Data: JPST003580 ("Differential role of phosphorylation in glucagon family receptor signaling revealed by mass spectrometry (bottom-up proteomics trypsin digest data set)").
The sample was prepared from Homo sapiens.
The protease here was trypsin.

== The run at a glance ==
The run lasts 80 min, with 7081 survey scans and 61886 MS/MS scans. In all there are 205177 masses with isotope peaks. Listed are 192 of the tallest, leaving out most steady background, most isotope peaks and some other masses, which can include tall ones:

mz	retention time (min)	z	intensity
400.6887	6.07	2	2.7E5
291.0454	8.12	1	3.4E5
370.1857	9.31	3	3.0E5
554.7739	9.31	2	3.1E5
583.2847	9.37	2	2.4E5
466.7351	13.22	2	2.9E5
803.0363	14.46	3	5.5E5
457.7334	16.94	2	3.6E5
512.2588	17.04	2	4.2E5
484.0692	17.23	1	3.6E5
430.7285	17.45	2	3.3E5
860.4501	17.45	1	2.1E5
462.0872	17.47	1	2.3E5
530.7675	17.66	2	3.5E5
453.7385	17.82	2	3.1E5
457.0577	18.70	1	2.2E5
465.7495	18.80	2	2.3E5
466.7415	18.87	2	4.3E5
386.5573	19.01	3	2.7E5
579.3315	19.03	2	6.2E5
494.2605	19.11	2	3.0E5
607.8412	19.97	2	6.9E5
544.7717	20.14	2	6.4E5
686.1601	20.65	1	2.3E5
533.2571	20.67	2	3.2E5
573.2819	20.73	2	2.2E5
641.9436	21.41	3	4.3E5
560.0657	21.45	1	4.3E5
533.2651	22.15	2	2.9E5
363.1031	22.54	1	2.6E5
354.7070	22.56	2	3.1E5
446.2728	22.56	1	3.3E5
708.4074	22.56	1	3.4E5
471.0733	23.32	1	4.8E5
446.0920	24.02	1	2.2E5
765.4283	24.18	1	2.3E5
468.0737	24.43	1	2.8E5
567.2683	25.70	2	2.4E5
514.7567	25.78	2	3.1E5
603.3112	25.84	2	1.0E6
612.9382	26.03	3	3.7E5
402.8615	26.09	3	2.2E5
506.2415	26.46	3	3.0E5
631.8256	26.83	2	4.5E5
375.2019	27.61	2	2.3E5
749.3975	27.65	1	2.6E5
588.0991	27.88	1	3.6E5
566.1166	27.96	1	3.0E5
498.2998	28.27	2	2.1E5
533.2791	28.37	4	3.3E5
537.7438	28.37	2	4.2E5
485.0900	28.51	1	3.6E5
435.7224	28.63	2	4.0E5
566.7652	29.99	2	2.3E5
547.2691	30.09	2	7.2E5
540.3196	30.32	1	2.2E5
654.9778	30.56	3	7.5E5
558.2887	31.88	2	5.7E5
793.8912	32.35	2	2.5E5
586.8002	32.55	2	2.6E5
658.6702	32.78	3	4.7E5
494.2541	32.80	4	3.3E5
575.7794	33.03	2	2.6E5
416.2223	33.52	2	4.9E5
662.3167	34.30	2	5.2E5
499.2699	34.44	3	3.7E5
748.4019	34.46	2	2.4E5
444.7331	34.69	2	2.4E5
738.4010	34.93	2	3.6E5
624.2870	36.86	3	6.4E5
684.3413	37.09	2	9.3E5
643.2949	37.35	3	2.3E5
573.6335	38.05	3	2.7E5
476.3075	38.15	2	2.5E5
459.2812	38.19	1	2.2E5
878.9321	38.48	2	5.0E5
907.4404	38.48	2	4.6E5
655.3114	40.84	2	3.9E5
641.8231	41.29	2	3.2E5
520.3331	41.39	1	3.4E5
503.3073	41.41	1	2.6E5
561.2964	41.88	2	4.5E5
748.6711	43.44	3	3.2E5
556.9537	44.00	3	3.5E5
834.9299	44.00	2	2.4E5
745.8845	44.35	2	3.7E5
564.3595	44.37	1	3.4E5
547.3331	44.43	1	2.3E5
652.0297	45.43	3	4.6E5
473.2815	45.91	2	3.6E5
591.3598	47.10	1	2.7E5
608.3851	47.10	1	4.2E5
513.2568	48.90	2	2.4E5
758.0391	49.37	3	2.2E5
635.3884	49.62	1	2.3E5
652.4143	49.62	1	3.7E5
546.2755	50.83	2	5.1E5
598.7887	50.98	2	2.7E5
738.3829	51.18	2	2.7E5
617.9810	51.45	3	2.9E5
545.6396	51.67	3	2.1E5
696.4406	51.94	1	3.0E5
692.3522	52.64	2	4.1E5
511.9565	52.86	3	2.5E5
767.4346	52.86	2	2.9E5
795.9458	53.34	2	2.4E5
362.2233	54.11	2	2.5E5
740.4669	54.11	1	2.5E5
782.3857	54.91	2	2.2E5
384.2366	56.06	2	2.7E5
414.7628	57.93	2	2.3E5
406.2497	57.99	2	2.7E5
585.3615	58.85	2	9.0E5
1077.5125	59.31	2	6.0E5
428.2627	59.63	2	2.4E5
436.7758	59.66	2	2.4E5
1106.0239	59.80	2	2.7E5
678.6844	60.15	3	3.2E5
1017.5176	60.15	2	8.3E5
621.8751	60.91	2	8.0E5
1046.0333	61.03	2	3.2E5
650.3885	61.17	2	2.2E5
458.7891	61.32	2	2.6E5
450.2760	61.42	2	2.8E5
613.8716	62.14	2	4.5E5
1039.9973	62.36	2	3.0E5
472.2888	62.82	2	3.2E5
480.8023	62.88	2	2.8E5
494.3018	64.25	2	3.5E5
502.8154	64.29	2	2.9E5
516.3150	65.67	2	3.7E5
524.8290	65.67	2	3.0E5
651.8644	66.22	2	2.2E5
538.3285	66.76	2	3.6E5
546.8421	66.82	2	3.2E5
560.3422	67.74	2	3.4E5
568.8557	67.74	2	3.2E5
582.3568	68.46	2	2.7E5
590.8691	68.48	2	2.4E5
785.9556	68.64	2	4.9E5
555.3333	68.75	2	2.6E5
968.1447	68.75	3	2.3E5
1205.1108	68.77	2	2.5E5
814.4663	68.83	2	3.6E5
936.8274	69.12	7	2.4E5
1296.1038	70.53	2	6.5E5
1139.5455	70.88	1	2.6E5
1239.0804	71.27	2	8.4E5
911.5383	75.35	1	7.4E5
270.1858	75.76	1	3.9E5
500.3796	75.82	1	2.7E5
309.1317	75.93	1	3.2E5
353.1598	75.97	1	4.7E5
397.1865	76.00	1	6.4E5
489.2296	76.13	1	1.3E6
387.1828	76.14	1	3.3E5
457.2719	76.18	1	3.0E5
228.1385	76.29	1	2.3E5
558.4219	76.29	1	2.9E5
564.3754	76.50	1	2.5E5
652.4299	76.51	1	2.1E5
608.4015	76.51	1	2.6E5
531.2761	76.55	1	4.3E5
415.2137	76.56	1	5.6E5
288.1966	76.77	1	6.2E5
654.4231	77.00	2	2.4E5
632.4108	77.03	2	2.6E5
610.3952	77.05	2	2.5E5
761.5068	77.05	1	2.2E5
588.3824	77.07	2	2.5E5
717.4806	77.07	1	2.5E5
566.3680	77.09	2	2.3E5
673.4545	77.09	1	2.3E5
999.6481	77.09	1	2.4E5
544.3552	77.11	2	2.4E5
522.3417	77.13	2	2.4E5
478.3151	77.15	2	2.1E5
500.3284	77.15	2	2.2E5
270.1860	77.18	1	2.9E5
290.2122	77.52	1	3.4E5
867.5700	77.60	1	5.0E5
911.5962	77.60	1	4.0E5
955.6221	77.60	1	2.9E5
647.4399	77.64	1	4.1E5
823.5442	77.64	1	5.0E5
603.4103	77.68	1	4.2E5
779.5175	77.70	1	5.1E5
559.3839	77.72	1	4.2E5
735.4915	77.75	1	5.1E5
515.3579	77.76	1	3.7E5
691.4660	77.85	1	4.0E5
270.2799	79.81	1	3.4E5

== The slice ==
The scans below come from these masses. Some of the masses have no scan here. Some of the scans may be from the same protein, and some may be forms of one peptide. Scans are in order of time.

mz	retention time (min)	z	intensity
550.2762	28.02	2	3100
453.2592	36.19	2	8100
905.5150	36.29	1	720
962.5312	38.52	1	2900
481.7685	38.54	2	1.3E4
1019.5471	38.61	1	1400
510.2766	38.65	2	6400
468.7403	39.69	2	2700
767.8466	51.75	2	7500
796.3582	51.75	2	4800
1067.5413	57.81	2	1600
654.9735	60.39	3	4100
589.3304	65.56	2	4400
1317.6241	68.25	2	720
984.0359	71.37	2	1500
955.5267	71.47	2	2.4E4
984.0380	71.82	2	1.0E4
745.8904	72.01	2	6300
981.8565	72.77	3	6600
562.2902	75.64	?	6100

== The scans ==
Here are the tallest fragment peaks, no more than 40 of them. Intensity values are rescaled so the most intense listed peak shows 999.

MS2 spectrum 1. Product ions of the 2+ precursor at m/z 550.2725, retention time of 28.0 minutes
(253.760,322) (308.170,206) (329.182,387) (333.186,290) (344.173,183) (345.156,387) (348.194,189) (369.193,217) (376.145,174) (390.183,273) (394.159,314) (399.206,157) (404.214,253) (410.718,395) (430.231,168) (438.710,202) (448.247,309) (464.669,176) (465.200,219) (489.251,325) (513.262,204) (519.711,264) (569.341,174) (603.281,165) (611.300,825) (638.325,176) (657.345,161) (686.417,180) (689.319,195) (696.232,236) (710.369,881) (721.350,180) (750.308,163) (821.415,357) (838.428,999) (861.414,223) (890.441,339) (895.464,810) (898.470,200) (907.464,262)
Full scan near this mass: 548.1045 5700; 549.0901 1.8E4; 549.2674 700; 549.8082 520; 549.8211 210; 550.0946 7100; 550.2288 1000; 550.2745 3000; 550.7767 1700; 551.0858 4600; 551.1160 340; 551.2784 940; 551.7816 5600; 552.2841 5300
Peak annotations: y7 838.428, y6 710.369, y5 611.300, y8 895.464, y7-H2O++ 410.718, y3-H2O 329.182, y7-NH3 821.415, b4 489.251, y4 448.247, b3 390.183, internal YTEA 465.200, y4-H2O 430.231
Likeliest peptide: (+57.02)-FGQVYTEAK
Conf.: probable
Other candidates: nothing close

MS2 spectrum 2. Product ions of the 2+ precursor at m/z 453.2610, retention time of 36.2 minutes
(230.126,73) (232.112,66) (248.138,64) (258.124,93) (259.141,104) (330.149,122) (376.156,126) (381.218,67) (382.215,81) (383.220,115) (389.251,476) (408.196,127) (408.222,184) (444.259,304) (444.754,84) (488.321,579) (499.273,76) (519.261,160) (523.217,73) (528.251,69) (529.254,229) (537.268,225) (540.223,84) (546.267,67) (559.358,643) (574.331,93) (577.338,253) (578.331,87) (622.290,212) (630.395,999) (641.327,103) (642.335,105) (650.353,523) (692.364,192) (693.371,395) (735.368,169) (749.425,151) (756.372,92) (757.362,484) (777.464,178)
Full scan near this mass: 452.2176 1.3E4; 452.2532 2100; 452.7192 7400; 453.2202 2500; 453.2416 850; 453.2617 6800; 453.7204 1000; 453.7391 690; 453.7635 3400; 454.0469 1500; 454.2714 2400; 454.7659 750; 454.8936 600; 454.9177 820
Peak annotations: y5 650.353, parent-H2O++ 444.259, y4 537.268, y3 408.222, y4-H2O 519.261, y6 749.425
Likeliest peptide: (+57.02)-VVIEFNK
Conf.: probable
Other candidates: nothing close
Probable second peptide in the scan: QFAAVLTR/2 at m/z 453.26, with y3 389.251, y4 488.321, y5 559.358, y6 630.395, y7 777.464

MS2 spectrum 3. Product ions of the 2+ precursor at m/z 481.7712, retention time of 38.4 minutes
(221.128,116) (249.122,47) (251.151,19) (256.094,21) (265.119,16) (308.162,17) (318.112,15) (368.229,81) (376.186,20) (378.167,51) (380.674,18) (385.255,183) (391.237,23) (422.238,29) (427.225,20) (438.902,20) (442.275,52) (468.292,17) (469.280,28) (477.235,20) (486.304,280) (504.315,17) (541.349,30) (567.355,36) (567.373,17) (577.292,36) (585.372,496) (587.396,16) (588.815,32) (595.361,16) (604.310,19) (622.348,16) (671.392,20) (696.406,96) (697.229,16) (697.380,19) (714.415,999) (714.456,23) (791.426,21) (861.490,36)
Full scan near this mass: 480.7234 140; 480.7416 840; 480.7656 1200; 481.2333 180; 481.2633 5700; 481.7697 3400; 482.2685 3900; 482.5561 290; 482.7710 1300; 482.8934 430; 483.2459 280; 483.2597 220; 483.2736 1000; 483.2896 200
Peak annotations: y6 714.415, y5 585.372, y4 486.304, y3 385.255, a2 221.128, y6-H2O 696.406, y3-NH3 368.229, b3 378.167, b2 249.122, y7 861.490, y7-H2O++ 422.238, y4-NH3 469.280, internal FEV 376.186, b4 477.235, y4-H2O 468.292
Likeliest peptide: TFEVTPIR
Conf.: confident
Other candidates: nothing close

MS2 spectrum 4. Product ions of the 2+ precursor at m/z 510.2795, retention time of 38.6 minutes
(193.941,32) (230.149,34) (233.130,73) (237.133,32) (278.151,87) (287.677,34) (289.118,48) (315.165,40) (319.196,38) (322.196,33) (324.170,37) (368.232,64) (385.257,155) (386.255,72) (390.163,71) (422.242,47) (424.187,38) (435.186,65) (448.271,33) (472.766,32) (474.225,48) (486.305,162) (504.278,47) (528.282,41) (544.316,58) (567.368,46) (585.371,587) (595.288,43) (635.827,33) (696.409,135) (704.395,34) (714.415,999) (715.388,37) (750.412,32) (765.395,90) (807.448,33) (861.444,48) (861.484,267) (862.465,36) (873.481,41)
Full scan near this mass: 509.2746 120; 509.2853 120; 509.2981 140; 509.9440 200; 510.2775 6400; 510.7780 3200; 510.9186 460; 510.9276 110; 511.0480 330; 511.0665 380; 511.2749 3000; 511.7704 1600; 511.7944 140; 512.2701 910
Compared with scan 3, this peptide measures about 57.02 Da heavier. Recurring here: that scan's y3, y4, y5, y6 and y7. Moved by the same mass: that scan's b3 to 435.186.
Peak annotations: y6 714.415, y5 585.371, y7 861.484, y4 486.305, y3 385.257, y6-H2O 696.409, a2 278.151, b3 435.186, y3-NH3 368.232, y7-H2O++ 422.242, y5-H2O 567.368
Likeliest peptide: (+57.02)-TFEVTPIR
Conf.: probable
Other candidates: nothing close

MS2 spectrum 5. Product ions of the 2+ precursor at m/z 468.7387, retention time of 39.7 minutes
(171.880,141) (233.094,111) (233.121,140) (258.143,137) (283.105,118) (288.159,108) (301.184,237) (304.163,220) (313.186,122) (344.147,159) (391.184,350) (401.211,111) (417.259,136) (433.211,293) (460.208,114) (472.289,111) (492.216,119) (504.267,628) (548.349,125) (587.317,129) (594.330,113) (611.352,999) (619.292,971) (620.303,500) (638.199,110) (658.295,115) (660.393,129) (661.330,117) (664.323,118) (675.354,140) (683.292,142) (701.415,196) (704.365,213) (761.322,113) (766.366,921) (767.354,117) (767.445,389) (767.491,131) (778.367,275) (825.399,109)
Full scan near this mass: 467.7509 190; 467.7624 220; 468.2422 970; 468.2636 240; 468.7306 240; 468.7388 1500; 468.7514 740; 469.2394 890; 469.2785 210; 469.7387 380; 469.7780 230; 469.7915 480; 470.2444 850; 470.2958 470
Peak annotations: y5 619.292, y6 766.366, y4 504.267, y3 391.184, b3 433.211, internal DLD 344.147, y2-H2O 258.143, b5 661.330
Likeliest peptide: (+57.02)-LFDLDEK
Conf.: probable
Other candidates: nothing close

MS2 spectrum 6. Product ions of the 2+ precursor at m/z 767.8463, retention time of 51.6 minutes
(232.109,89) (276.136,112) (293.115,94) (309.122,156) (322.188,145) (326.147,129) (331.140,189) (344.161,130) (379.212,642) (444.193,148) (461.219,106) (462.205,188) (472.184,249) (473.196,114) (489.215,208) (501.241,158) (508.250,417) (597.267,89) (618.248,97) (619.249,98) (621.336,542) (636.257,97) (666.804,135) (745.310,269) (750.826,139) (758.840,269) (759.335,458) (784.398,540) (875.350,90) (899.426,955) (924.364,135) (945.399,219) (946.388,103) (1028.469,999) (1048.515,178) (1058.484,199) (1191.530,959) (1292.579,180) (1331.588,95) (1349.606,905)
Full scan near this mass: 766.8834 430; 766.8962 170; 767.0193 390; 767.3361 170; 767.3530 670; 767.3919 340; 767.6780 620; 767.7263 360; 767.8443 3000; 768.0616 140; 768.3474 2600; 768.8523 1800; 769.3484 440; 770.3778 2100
Peak annotations: y8 1028.469, y9 1191.530, y7 899.426, y11 1349.606, y3 379.212, y5 621.336, y6 784.398, parent-NH3++ 759.335, y4 508.250, parent-H2O++ 758.840, b5-H2O 489.215, y10 1292.579, y2 322.188, b4 344.161, b4-H2O 326.147, b6-H2O 618.248, b6 636.257, y11-H2O 1331.588, internal YE 293.115
Likeliest peptide: GQGTYEDYLEGFR
Conf.: confident
Other candidates: nothing close

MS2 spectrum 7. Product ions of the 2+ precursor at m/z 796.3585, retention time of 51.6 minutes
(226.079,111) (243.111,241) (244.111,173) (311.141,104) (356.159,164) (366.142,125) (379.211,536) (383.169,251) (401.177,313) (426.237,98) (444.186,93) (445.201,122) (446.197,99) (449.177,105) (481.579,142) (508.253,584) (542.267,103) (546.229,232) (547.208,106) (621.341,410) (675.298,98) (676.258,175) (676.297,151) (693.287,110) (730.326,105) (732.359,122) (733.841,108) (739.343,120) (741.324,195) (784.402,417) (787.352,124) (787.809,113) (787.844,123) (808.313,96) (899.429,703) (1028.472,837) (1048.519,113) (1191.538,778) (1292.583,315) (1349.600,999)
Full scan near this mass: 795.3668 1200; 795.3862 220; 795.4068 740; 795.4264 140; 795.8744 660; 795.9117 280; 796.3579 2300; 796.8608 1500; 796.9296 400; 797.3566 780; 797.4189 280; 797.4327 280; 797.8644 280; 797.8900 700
Against scan 6, this peptide measures about 57.02 Da heavier. The peaks in common include scan 6's y4, y5, y6, y7, y8, y9, y10 and y11. Moved by the same mass: scan 6's b4 to 401.177, b6 to 693.287.
Peak annotations: y11 1349.600, y8 1028.472, y9 1191.538, y7 899.429, y4 508.253, y3 379.211, y6 784.402, y5 621.341, y10 1292.583, b4 401.177, b4-H2O 383.169, b2 243.111, b5-H2O 546.229, b6-NH3 676.258, parent-H2O++ 787.352, parent-NH3++ 787.844, y12++ 739.343, b6 693.287, y12-H2O++ 730.326, b7 808.313
Likeliest peptide: (+57.02)-GQGTYEDYLEGFR
Conf.: likely
Other candidates: nothing close

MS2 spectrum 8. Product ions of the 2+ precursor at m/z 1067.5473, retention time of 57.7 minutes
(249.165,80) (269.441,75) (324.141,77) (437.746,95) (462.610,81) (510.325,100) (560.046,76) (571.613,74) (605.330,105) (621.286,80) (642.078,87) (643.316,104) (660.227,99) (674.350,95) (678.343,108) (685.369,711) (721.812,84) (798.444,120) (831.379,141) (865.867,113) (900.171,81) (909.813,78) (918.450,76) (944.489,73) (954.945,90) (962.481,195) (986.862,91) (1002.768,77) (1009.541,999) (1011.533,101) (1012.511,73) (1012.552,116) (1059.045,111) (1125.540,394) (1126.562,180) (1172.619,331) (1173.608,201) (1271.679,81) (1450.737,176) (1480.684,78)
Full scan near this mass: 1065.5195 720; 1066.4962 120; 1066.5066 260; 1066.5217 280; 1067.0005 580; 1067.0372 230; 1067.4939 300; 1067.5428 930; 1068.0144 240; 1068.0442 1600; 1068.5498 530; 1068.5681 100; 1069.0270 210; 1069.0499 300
Peak annotations: y9 1009.541, y6 685.369, b10 1125.540, y10 1172.619, b9 962.481, y7 798.444, parent-NH3++ 1059.045, b6 605.330, y11 1271.679, b9-H2O 944.489
Likeliest peptide: LLSSGFEEVYPNLPADVQR
Conf.: probable
Other candidates: nothing close

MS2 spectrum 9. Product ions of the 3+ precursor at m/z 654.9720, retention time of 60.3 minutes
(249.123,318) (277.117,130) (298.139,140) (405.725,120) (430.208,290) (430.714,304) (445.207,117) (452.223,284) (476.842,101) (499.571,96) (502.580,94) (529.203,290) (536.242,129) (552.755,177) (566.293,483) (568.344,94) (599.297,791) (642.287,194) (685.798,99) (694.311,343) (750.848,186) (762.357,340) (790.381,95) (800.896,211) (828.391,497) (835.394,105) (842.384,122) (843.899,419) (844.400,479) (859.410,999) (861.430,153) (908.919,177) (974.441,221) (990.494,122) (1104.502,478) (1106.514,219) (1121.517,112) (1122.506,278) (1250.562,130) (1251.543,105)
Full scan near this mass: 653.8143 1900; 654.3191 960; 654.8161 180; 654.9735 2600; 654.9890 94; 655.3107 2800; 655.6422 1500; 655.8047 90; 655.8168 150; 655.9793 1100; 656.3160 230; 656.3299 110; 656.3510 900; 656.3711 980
Peak annotations: y6 859.410, y4 599.297, y13++ M+1 844.400, b9 1104.502, y13++ 843.899, y10++ 694.311, y5 762.357, a2 249.123, y6++ M+1 430.714, y6++ 430.208, internal HEFD 529.203, y3 452.223, y7 974.441, y11++ 750.848, b9++ 552.755, b2 277.117, y9 1250.562, y6-NH3 842.384, b4-H2O 445.207, y8 1121.517, y13-NH3++ 835.394, y10-NH3++ 685.798
Likeliest peptide: FESVIHEFDPYFNYR
Conf.: confident
Other candidates: nothing close

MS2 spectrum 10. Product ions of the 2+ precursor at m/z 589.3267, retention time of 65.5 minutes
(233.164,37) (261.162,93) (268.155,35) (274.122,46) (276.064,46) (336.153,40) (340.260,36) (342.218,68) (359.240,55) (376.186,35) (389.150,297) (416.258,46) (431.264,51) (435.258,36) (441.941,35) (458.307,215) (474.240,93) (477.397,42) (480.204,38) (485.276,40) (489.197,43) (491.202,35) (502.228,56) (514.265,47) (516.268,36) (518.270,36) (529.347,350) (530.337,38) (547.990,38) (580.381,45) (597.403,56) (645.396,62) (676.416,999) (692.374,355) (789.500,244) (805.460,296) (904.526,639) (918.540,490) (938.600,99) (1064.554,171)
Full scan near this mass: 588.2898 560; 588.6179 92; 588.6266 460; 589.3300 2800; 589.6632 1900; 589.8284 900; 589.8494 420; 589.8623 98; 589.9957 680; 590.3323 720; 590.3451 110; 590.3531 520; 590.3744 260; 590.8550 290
Peak annotations: y6 676.416, y8 904.526, y5 529.347, b3 389.150, y7 789.500, y4 458.307, y9 1064.554, internal IF 261.162, y3-NH3 342.218, y3 359.240, internal IFAV 431.264, b2 274.122, internal C(+57.02)D 276.064, internal IF-CO 233.164, internal DIF 376.186
Likeliest peptide: LC(+57.02)DIFAVLAR
Conf.: confident
Other candidates: nothing close

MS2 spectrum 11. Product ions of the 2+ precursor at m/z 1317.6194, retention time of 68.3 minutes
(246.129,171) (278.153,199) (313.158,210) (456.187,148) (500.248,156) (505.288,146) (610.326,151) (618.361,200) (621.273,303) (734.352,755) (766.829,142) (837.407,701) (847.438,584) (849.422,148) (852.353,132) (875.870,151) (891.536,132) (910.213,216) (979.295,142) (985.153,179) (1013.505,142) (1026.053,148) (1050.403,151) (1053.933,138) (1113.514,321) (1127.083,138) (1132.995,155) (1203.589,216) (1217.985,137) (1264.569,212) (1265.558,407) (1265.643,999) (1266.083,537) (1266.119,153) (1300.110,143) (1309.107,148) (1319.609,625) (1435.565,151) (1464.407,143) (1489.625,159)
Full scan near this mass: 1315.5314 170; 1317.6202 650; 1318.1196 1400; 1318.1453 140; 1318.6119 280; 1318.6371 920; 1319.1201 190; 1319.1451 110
Peak annotations: b6 734.352, y9 837.407, b7 847.438, b5 621.273, internal PFFIL 618.361, b4-H2O 456.187, parent-NH3++ 1309.107, b9-H2O 1013.505
Likeliest peptide: (+57.02)-GDPFFILPSFQSESSTPSTGGFSGK
Conf.: unlikely
Other candidates: nothing close

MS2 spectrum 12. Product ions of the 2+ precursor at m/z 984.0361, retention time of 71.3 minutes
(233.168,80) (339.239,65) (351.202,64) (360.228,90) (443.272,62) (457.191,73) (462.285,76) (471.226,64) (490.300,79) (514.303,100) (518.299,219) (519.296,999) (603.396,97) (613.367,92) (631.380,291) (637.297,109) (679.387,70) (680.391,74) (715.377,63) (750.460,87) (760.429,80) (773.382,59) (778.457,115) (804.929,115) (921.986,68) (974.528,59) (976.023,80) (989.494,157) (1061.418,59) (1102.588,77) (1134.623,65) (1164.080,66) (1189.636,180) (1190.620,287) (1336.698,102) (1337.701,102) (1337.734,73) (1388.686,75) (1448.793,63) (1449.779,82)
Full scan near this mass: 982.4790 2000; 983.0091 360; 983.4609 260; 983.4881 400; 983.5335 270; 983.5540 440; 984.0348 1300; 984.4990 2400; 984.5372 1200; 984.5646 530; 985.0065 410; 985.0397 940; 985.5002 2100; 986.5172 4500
Peak annotations: -
Likeliest peptide: unassigned

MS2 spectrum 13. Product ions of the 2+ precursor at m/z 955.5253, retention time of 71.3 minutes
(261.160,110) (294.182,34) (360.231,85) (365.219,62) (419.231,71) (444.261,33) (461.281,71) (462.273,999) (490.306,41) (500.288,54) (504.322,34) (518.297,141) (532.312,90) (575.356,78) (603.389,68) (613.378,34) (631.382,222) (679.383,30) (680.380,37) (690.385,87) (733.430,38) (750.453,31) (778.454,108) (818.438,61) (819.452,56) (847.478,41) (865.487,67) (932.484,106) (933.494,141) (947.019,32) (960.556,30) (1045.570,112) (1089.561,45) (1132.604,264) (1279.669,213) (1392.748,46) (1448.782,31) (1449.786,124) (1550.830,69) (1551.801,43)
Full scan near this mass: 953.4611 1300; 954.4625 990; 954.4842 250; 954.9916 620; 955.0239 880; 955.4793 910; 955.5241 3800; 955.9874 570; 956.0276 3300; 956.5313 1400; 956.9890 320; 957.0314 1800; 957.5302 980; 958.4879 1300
Peak annotations: y4 462.273, y10 1132.604, b6 631.382, y11 1279.669, b5 518.297, y13 1449.786, y9 1045.570, b2 261.160, b7 778.454, y8 932.484, y6 690.385, b3 360.231, y5 575.356, b4 461.281, internal TGLF 419.231, y14 1550.830, a6 603.389, b8 865.487, y3 365.219, y7 818.438, b5-H2O 500.288, y12 1392.748, a5 490.306, b8-H2O 847.478, y2 294.182, b6-H2O 613.378, y4-H2O 444.261, parent-NH3++ 947.019, b13 1448.782, a7 750.453, b9-H2O 960.556
Likeliest peptide: LFVTGLFSLNQDIPAFK
Conf.: confident
Other candidates: nothing close

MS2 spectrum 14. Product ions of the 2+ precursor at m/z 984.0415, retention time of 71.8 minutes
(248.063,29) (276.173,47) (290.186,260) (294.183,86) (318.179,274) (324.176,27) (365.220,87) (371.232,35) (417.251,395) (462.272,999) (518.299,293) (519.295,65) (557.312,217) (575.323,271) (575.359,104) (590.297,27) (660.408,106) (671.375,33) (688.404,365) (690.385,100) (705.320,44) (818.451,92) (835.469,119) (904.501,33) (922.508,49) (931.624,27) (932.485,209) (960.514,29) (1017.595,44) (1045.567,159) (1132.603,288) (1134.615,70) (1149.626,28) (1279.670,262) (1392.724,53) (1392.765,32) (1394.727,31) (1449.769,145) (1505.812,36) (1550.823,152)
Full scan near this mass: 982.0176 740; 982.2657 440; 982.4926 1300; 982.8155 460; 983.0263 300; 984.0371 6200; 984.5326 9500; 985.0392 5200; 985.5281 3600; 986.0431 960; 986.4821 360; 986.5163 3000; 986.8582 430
Relative to scan 13, this peptide measures about 57.03 Da heavier. Recurring here: that scan's y7, y8, y9, y10, y11, y12, y13 and y14. Shifted by that mass: scan 13's b5 to 575.323, b6 to 688.404, b7 to 835.469, b8 to 922.508, b13 to 1505.812.
Peak annotations: y4 462.272, b3 417.251, b6 688.404, b4 518.299, y10 1132.603, b2 318.179, b5 575.323, y11 1279.670, a2 290.186, b5-H2O 557.312, y8 932.485, y9 1045.567, y14 1550.823, y13 1449.769, b7 835.469, a6 660.408, y5 575.359, y6 690.385, y7 818.451, y3 365.220, y2 294.183, b12 1392.724, b8 922.508, y2-H2O 276.173, b9-H2O 1017.595, b13 1505.812, internal VTGL 371.232, b8-H2O 904.501, y12 1392.765, b10 1149.626
Likeliest peptide: (+57.02)-LFVTGLFSLNQDIPAFK
Conf.: likely
Other candidates: nothing close

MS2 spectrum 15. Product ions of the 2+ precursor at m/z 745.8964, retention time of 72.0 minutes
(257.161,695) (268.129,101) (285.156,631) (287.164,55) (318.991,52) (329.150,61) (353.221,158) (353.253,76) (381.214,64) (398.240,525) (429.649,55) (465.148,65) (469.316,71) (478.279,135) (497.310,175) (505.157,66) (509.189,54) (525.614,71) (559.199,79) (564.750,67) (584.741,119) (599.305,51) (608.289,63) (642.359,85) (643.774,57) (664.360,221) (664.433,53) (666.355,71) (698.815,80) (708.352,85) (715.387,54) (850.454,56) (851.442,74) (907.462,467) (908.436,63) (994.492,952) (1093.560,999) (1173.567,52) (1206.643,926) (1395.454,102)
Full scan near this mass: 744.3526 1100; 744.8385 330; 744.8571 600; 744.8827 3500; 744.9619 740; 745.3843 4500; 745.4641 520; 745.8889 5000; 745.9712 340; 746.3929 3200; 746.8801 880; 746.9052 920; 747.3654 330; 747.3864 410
Peak annotations: y9 1093.560, y8 994.492, y10 1206.643, a2 257.161, b2 285.156, b3 398.240, y7 907.462, y5 664.360, b4 497.310, y4 478.279, b2-NH3 268.129, a4 469.316, b3-NH3 381.214
Likeliest peptide: (+57.02)-NLLVSGWWGFVR
Conf.: possible
Other candidates: nothing close

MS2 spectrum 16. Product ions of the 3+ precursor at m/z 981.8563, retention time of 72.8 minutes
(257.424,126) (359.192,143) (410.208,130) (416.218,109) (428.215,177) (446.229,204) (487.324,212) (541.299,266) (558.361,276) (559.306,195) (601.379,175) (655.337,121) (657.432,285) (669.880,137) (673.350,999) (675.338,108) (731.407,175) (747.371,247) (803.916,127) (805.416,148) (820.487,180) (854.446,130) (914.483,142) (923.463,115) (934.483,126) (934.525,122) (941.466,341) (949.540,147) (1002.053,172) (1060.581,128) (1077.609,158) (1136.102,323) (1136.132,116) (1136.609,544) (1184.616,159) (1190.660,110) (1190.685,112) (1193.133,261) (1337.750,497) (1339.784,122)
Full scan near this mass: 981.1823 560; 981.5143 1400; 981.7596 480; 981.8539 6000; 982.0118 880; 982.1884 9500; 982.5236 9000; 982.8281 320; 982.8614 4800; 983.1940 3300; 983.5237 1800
Peak annotations: b6 673.350, y20++ M+1 1136.609, y11 1337.750, b9 941.466, y20++ 1136.102, y6 657.432, y5 558.361, b5-H2O 541.299, y21++ 1193.133, y4 487.324, b4 446.229, b5 559.306, y7 820.487, b4-H2O 428.215, y17++ 1002.053, y21-NH3++ 1184.616, y9 1077.609, y8 949.540, b3 359.192, y9-NH3 1060.581, b6-H2O 655.337, b9-H2O 923.463, y10 1190.685, internal TSLN 416.218
Likeliest peptide: (+57.02)-ISTSLNPGNPVNNQIFLQEYVANLLK
Conf.: likely
Other candidates: nothing close

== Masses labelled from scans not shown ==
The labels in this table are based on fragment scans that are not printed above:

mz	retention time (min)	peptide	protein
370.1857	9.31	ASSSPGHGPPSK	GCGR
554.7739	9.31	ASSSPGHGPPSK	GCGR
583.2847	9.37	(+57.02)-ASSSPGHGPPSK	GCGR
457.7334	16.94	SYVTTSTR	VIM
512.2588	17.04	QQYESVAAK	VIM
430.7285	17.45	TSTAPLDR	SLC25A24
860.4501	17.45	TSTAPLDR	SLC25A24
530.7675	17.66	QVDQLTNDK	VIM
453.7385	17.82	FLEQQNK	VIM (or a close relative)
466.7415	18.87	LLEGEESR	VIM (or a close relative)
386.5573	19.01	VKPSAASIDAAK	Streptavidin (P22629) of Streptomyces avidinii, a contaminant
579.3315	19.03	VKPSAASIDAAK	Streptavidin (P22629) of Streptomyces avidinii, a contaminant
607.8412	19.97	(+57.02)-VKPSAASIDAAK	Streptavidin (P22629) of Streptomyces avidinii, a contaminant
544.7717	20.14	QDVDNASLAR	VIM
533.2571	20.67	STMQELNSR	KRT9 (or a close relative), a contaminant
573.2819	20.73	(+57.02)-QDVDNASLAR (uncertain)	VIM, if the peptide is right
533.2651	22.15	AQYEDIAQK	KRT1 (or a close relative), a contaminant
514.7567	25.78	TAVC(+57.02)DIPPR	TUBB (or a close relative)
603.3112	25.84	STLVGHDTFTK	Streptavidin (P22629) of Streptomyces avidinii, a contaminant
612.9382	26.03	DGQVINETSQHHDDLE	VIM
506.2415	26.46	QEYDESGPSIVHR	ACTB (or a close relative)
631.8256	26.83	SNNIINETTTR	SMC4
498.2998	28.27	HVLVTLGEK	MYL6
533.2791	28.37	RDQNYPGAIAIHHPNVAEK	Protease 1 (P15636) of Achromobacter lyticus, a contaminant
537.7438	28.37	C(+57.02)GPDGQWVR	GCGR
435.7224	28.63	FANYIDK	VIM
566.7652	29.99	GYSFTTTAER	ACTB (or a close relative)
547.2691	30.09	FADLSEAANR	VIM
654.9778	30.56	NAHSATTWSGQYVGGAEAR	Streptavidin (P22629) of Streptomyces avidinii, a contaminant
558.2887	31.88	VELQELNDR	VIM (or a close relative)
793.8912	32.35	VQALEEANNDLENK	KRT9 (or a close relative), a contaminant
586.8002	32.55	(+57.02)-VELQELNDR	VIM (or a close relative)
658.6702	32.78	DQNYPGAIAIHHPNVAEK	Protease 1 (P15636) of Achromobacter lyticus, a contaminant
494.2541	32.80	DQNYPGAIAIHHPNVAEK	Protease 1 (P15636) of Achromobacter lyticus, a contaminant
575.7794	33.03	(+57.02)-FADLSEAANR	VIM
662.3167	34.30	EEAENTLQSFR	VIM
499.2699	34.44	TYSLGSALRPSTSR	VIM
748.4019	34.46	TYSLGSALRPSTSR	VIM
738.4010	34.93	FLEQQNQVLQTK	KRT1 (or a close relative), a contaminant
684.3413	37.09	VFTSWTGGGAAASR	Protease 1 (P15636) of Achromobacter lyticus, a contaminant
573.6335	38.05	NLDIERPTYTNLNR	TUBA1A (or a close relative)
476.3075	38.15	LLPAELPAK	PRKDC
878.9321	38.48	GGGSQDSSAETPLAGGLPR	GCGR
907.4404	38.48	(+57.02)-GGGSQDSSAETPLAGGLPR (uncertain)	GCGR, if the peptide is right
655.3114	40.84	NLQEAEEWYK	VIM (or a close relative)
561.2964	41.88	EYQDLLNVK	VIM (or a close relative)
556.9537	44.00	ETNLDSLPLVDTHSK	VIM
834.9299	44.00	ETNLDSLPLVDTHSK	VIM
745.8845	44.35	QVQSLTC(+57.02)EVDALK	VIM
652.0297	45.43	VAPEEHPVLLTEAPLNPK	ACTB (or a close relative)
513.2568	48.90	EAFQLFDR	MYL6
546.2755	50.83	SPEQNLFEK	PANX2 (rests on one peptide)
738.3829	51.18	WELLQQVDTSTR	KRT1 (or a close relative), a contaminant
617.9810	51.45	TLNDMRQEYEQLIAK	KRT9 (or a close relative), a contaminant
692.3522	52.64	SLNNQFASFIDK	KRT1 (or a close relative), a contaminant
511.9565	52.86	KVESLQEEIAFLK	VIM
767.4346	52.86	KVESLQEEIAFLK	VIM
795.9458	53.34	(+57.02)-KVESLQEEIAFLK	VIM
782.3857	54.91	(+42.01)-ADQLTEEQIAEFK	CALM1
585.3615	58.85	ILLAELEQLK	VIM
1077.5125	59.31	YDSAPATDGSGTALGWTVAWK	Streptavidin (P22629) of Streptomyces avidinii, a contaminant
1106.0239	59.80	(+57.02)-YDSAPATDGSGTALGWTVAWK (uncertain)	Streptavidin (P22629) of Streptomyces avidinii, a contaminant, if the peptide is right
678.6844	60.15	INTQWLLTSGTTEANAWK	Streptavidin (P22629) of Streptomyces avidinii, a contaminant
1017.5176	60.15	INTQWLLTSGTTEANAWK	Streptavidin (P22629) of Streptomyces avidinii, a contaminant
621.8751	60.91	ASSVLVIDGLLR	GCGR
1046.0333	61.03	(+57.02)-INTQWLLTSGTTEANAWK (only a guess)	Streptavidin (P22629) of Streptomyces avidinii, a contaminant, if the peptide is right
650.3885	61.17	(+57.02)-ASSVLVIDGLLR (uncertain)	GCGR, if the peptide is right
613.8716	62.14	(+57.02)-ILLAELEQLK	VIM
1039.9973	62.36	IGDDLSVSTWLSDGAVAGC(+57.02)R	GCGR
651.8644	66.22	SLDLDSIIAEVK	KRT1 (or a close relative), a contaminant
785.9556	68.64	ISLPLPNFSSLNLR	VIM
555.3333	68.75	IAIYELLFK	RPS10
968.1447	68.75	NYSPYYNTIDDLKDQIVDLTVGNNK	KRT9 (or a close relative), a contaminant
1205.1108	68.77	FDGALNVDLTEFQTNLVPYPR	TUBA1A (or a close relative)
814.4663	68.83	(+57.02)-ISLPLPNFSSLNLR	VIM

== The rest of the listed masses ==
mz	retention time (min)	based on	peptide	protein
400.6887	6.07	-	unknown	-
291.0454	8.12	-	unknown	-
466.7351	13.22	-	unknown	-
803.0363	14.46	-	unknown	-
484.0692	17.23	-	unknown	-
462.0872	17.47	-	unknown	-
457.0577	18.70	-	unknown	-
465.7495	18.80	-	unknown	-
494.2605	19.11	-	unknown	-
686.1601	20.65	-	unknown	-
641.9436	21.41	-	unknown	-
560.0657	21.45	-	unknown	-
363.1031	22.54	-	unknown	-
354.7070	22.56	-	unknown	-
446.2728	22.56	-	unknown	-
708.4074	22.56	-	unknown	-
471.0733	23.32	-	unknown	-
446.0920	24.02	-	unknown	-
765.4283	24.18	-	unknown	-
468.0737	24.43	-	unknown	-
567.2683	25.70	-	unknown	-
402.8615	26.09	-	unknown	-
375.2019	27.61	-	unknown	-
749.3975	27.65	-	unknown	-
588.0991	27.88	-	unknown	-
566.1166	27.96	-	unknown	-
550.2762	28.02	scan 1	(+57.02)-FGQVYTEAK	STT3A
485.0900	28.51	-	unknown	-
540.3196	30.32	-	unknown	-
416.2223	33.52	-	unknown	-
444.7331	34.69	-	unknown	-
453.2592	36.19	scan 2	(+57.02)-VVIEFNK	MYL6B
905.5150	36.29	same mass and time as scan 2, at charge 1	(+57.02)-VVIEFNK	MYL6B
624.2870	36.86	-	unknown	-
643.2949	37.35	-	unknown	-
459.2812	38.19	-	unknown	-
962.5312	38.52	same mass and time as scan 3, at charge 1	TFEVTPIR	LBR
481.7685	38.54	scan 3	TFEVTPIR	LBR
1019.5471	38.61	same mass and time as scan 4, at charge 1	(+57.02)-TFEVTPIR	LBR
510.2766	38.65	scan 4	(+57.02)-TFEVTPIR	LBR
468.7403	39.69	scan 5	(+57.02)-LFDLDEK	SAAL1
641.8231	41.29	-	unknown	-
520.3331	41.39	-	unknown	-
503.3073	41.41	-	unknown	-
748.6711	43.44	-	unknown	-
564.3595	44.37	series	probably an ethoxylated polymer, in a series with steps of C2H4O	-
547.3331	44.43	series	probably an ethoxylated polymer, in a series with steps of C2H4O	-
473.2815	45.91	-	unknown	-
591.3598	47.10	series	probably an ethoxylated polymer, in a series with steps of C2H4O	-
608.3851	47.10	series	probably an ethoxylated polymer, in a series with steps of C2H4O	-
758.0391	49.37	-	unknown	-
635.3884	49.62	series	probably an ethoxylated polymer, in a series with steps of C2H4O	-
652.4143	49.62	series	probably an ethoxylated polymer, in a series with steps of C2H4O	-
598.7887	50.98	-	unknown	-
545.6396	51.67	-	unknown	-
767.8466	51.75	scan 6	GQGTYEDYLEGFR	MYL6B
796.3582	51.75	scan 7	(+57.02)-GQGTYEDYLEGFR (uncertain)	MYL6B, if the peptide is right
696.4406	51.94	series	probably an ethoxylated polymer, in a series with steps of C2H4O	-
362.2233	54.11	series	probably an ethoxylated polymer, in a series with steps of C2H4O	-
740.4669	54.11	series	probably an ethoxylated polymer, in a series with steps of C2H4O	-
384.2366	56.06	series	probably an ethoxylated polymer, in a series with steps of C2H4O	-
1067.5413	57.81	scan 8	LLSSGFEEVYPNLPADVQR	RANBP6
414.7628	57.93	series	probably an ethoxylated polymer, in a series with steps of C2H4O	-
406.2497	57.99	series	probably an ethoxylated polymer, in a series with steps of C2H4O	-
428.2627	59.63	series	probably an ethoxylated polymer, in a series with steps of C2H4O	-
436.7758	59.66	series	probably an ethoxylated polymer, in a series with steps of C2H4O	-
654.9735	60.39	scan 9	FESVIHEFDPYFNYR	STT3A
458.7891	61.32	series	probably an ethoxylated polymer, in a series with steps of C2H4O	-
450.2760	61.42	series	probably an ethoxylated polymer, in a series with steps of C2H4O	-
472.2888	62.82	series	probably an ethoxylated polymer, in a series with steps of C2H4O	-
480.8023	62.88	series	probably an ethoxylated polymer, in a series with steps of C2H4O	-
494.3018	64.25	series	probably an ethoxylated polymer, in a series with steps of C2H4O	-
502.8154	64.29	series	probably an ethoxylated polymer, in a series with steps of C2H4O	-
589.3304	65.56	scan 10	LC(+57.02)DIFAVLAR	RANBP6
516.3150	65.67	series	probably an ethoxylated polymer, in a series with steps of C2H4O	-
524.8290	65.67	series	probably an ethoxylated polymer, in a series with steps of C2H4O	-
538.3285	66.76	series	probably an ethoxylated polymer, in a series with steps of C2H4O	-
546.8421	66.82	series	probably an ethoxylated polymer, in a series with steps of C2H4O	-
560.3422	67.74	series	probably an ethoxylated polymer, in a series with steps of C2H4O	-
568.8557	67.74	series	probably an ethoxylated polymer, in a series with steps of C2H4O	-
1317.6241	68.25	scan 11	(+57.02)-GDPFFILPSFQSESSTPSTGGFSGK (only a guess)	ARFGEF3, if the peptide is right
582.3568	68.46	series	probably an ethoxylated polymer, in a series with steps of C2H4O	-
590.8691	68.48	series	probably an ethoxylated polymer, in a series with steps of C2H4O	-
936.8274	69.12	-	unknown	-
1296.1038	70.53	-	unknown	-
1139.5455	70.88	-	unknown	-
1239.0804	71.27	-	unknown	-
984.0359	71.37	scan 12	unknown	-
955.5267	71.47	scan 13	LFVTGLFSLNQDIPAFK	XPO1
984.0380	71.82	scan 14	(+57.02)-LFVTGLFSLNQDIPAFK (uncertain)	XPO1, if the peptide is right
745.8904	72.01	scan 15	(+57.02)-NLLVSGWWGFVR (uncertain)	LBR, if the peptide is right
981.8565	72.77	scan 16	(+57.02)-ISTSLNPGNPVNNQIFLQEYVANLLK (uncertain)	XPO1, if the peptide is right
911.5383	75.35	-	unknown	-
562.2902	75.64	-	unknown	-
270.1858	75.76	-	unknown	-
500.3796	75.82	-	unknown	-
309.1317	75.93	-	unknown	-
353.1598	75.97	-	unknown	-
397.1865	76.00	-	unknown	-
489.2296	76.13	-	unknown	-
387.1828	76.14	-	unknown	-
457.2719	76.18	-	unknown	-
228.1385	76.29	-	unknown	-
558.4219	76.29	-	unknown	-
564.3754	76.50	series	probably an ethoxylated polymer, in a series with steps of C2H4O	-
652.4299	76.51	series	probably an ethoxylated polymer, in a series with steps of C2H4O	-
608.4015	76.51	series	probably an ethoxylated polymer, in a series with steps of C2H4O	-
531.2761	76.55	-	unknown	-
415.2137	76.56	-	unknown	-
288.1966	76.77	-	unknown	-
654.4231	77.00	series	probably an ethoxylated polymer, in a series with steps of C2H4O	-
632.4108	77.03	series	probably an ethoxylated polymer, in a series with steps of C2H4O	-
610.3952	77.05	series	probably an ethoxylated polymer, in a series with steps of C2H4O	-
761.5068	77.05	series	probably an ethoxylated polymer, in a series with steps of C2H4O	-
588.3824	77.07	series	probably an ethoxylated polymer, in a series with steps of C2H4O	-
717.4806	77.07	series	probably an ethoxylated polymer, in a series with steps of C2H4O	-
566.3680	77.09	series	probably an ethoxylated polymer, in a series with steps of C2H4O	-
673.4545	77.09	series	probably an ethoxylated polymer, in a series with steps of C2H4O	-
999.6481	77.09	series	probably an ethoxylated polymer, in a series with steps of C2H4O	-
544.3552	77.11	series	probably an ethoxylated polymer, in a series with steps of C2H4O	-
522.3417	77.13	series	probably an ethoxylated polymer, in a series with steps of C2H4O	-
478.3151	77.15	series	probably an ethoxylated polymer, in a series with steps of C2H4O	-
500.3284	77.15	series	probably an ethoxylated polymer, in a series with steps of C2H4O	-
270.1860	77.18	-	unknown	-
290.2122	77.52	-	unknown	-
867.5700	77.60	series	probably an ethoxylated polymer, in a series with steps of C2H4O	-
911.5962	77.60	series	probably an ethoxylated polymer, in a series with steps of C2H4O	-
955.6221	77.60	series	probably an ethoxylated polymer, in a series with steps of C2H4O	-
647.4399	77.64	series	probably an ethoxylated polymer, in a series with steps of C2H4O	-
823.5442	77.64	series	probably an ethoxylated polymer, in a series with steps of C2H4O	-
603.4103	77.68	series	probably an ethoxylated polymer, in a series with steps of C2H4O	-
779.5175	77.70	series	probably an ethoxylated polymer, in a series with steps of C2H4O	-
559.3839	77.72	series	probably an ethoxylated polymer, in a series with steps of C2H4O	-
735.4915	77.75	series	probably an ethoxylated polymer, in a series with steps of C2H4O	-
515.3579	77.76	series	probably an ethoxylated polymer, in a series with steps of C2H4O	-
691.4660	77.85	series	probably an ethoxylated polymer, in a series with steps of C2H4O	-
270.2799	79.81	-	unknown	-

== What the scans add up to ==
- Scans 1 and 9: 2 peptides of Dolichyl-diphosphooligosaccharide--protein glycosyltransferase subunit STT3A (STT3A, P46977). These scans cover residues 41-55 and 647-655 of its 705 residues.
- Scans 2 and 6: 2 peptides of Myosin light chain 6B (MYL6B, P14649). These scans cover residues 57-63 and 139-151 of its 208 residues. Scan 7 may belong here too.
- Scans 8 and 10: 2 peptides of Ran-binding protein 6 (RANBP6, O60518). These scans cover residues 77-95 and 117-126 of its 1105 residues.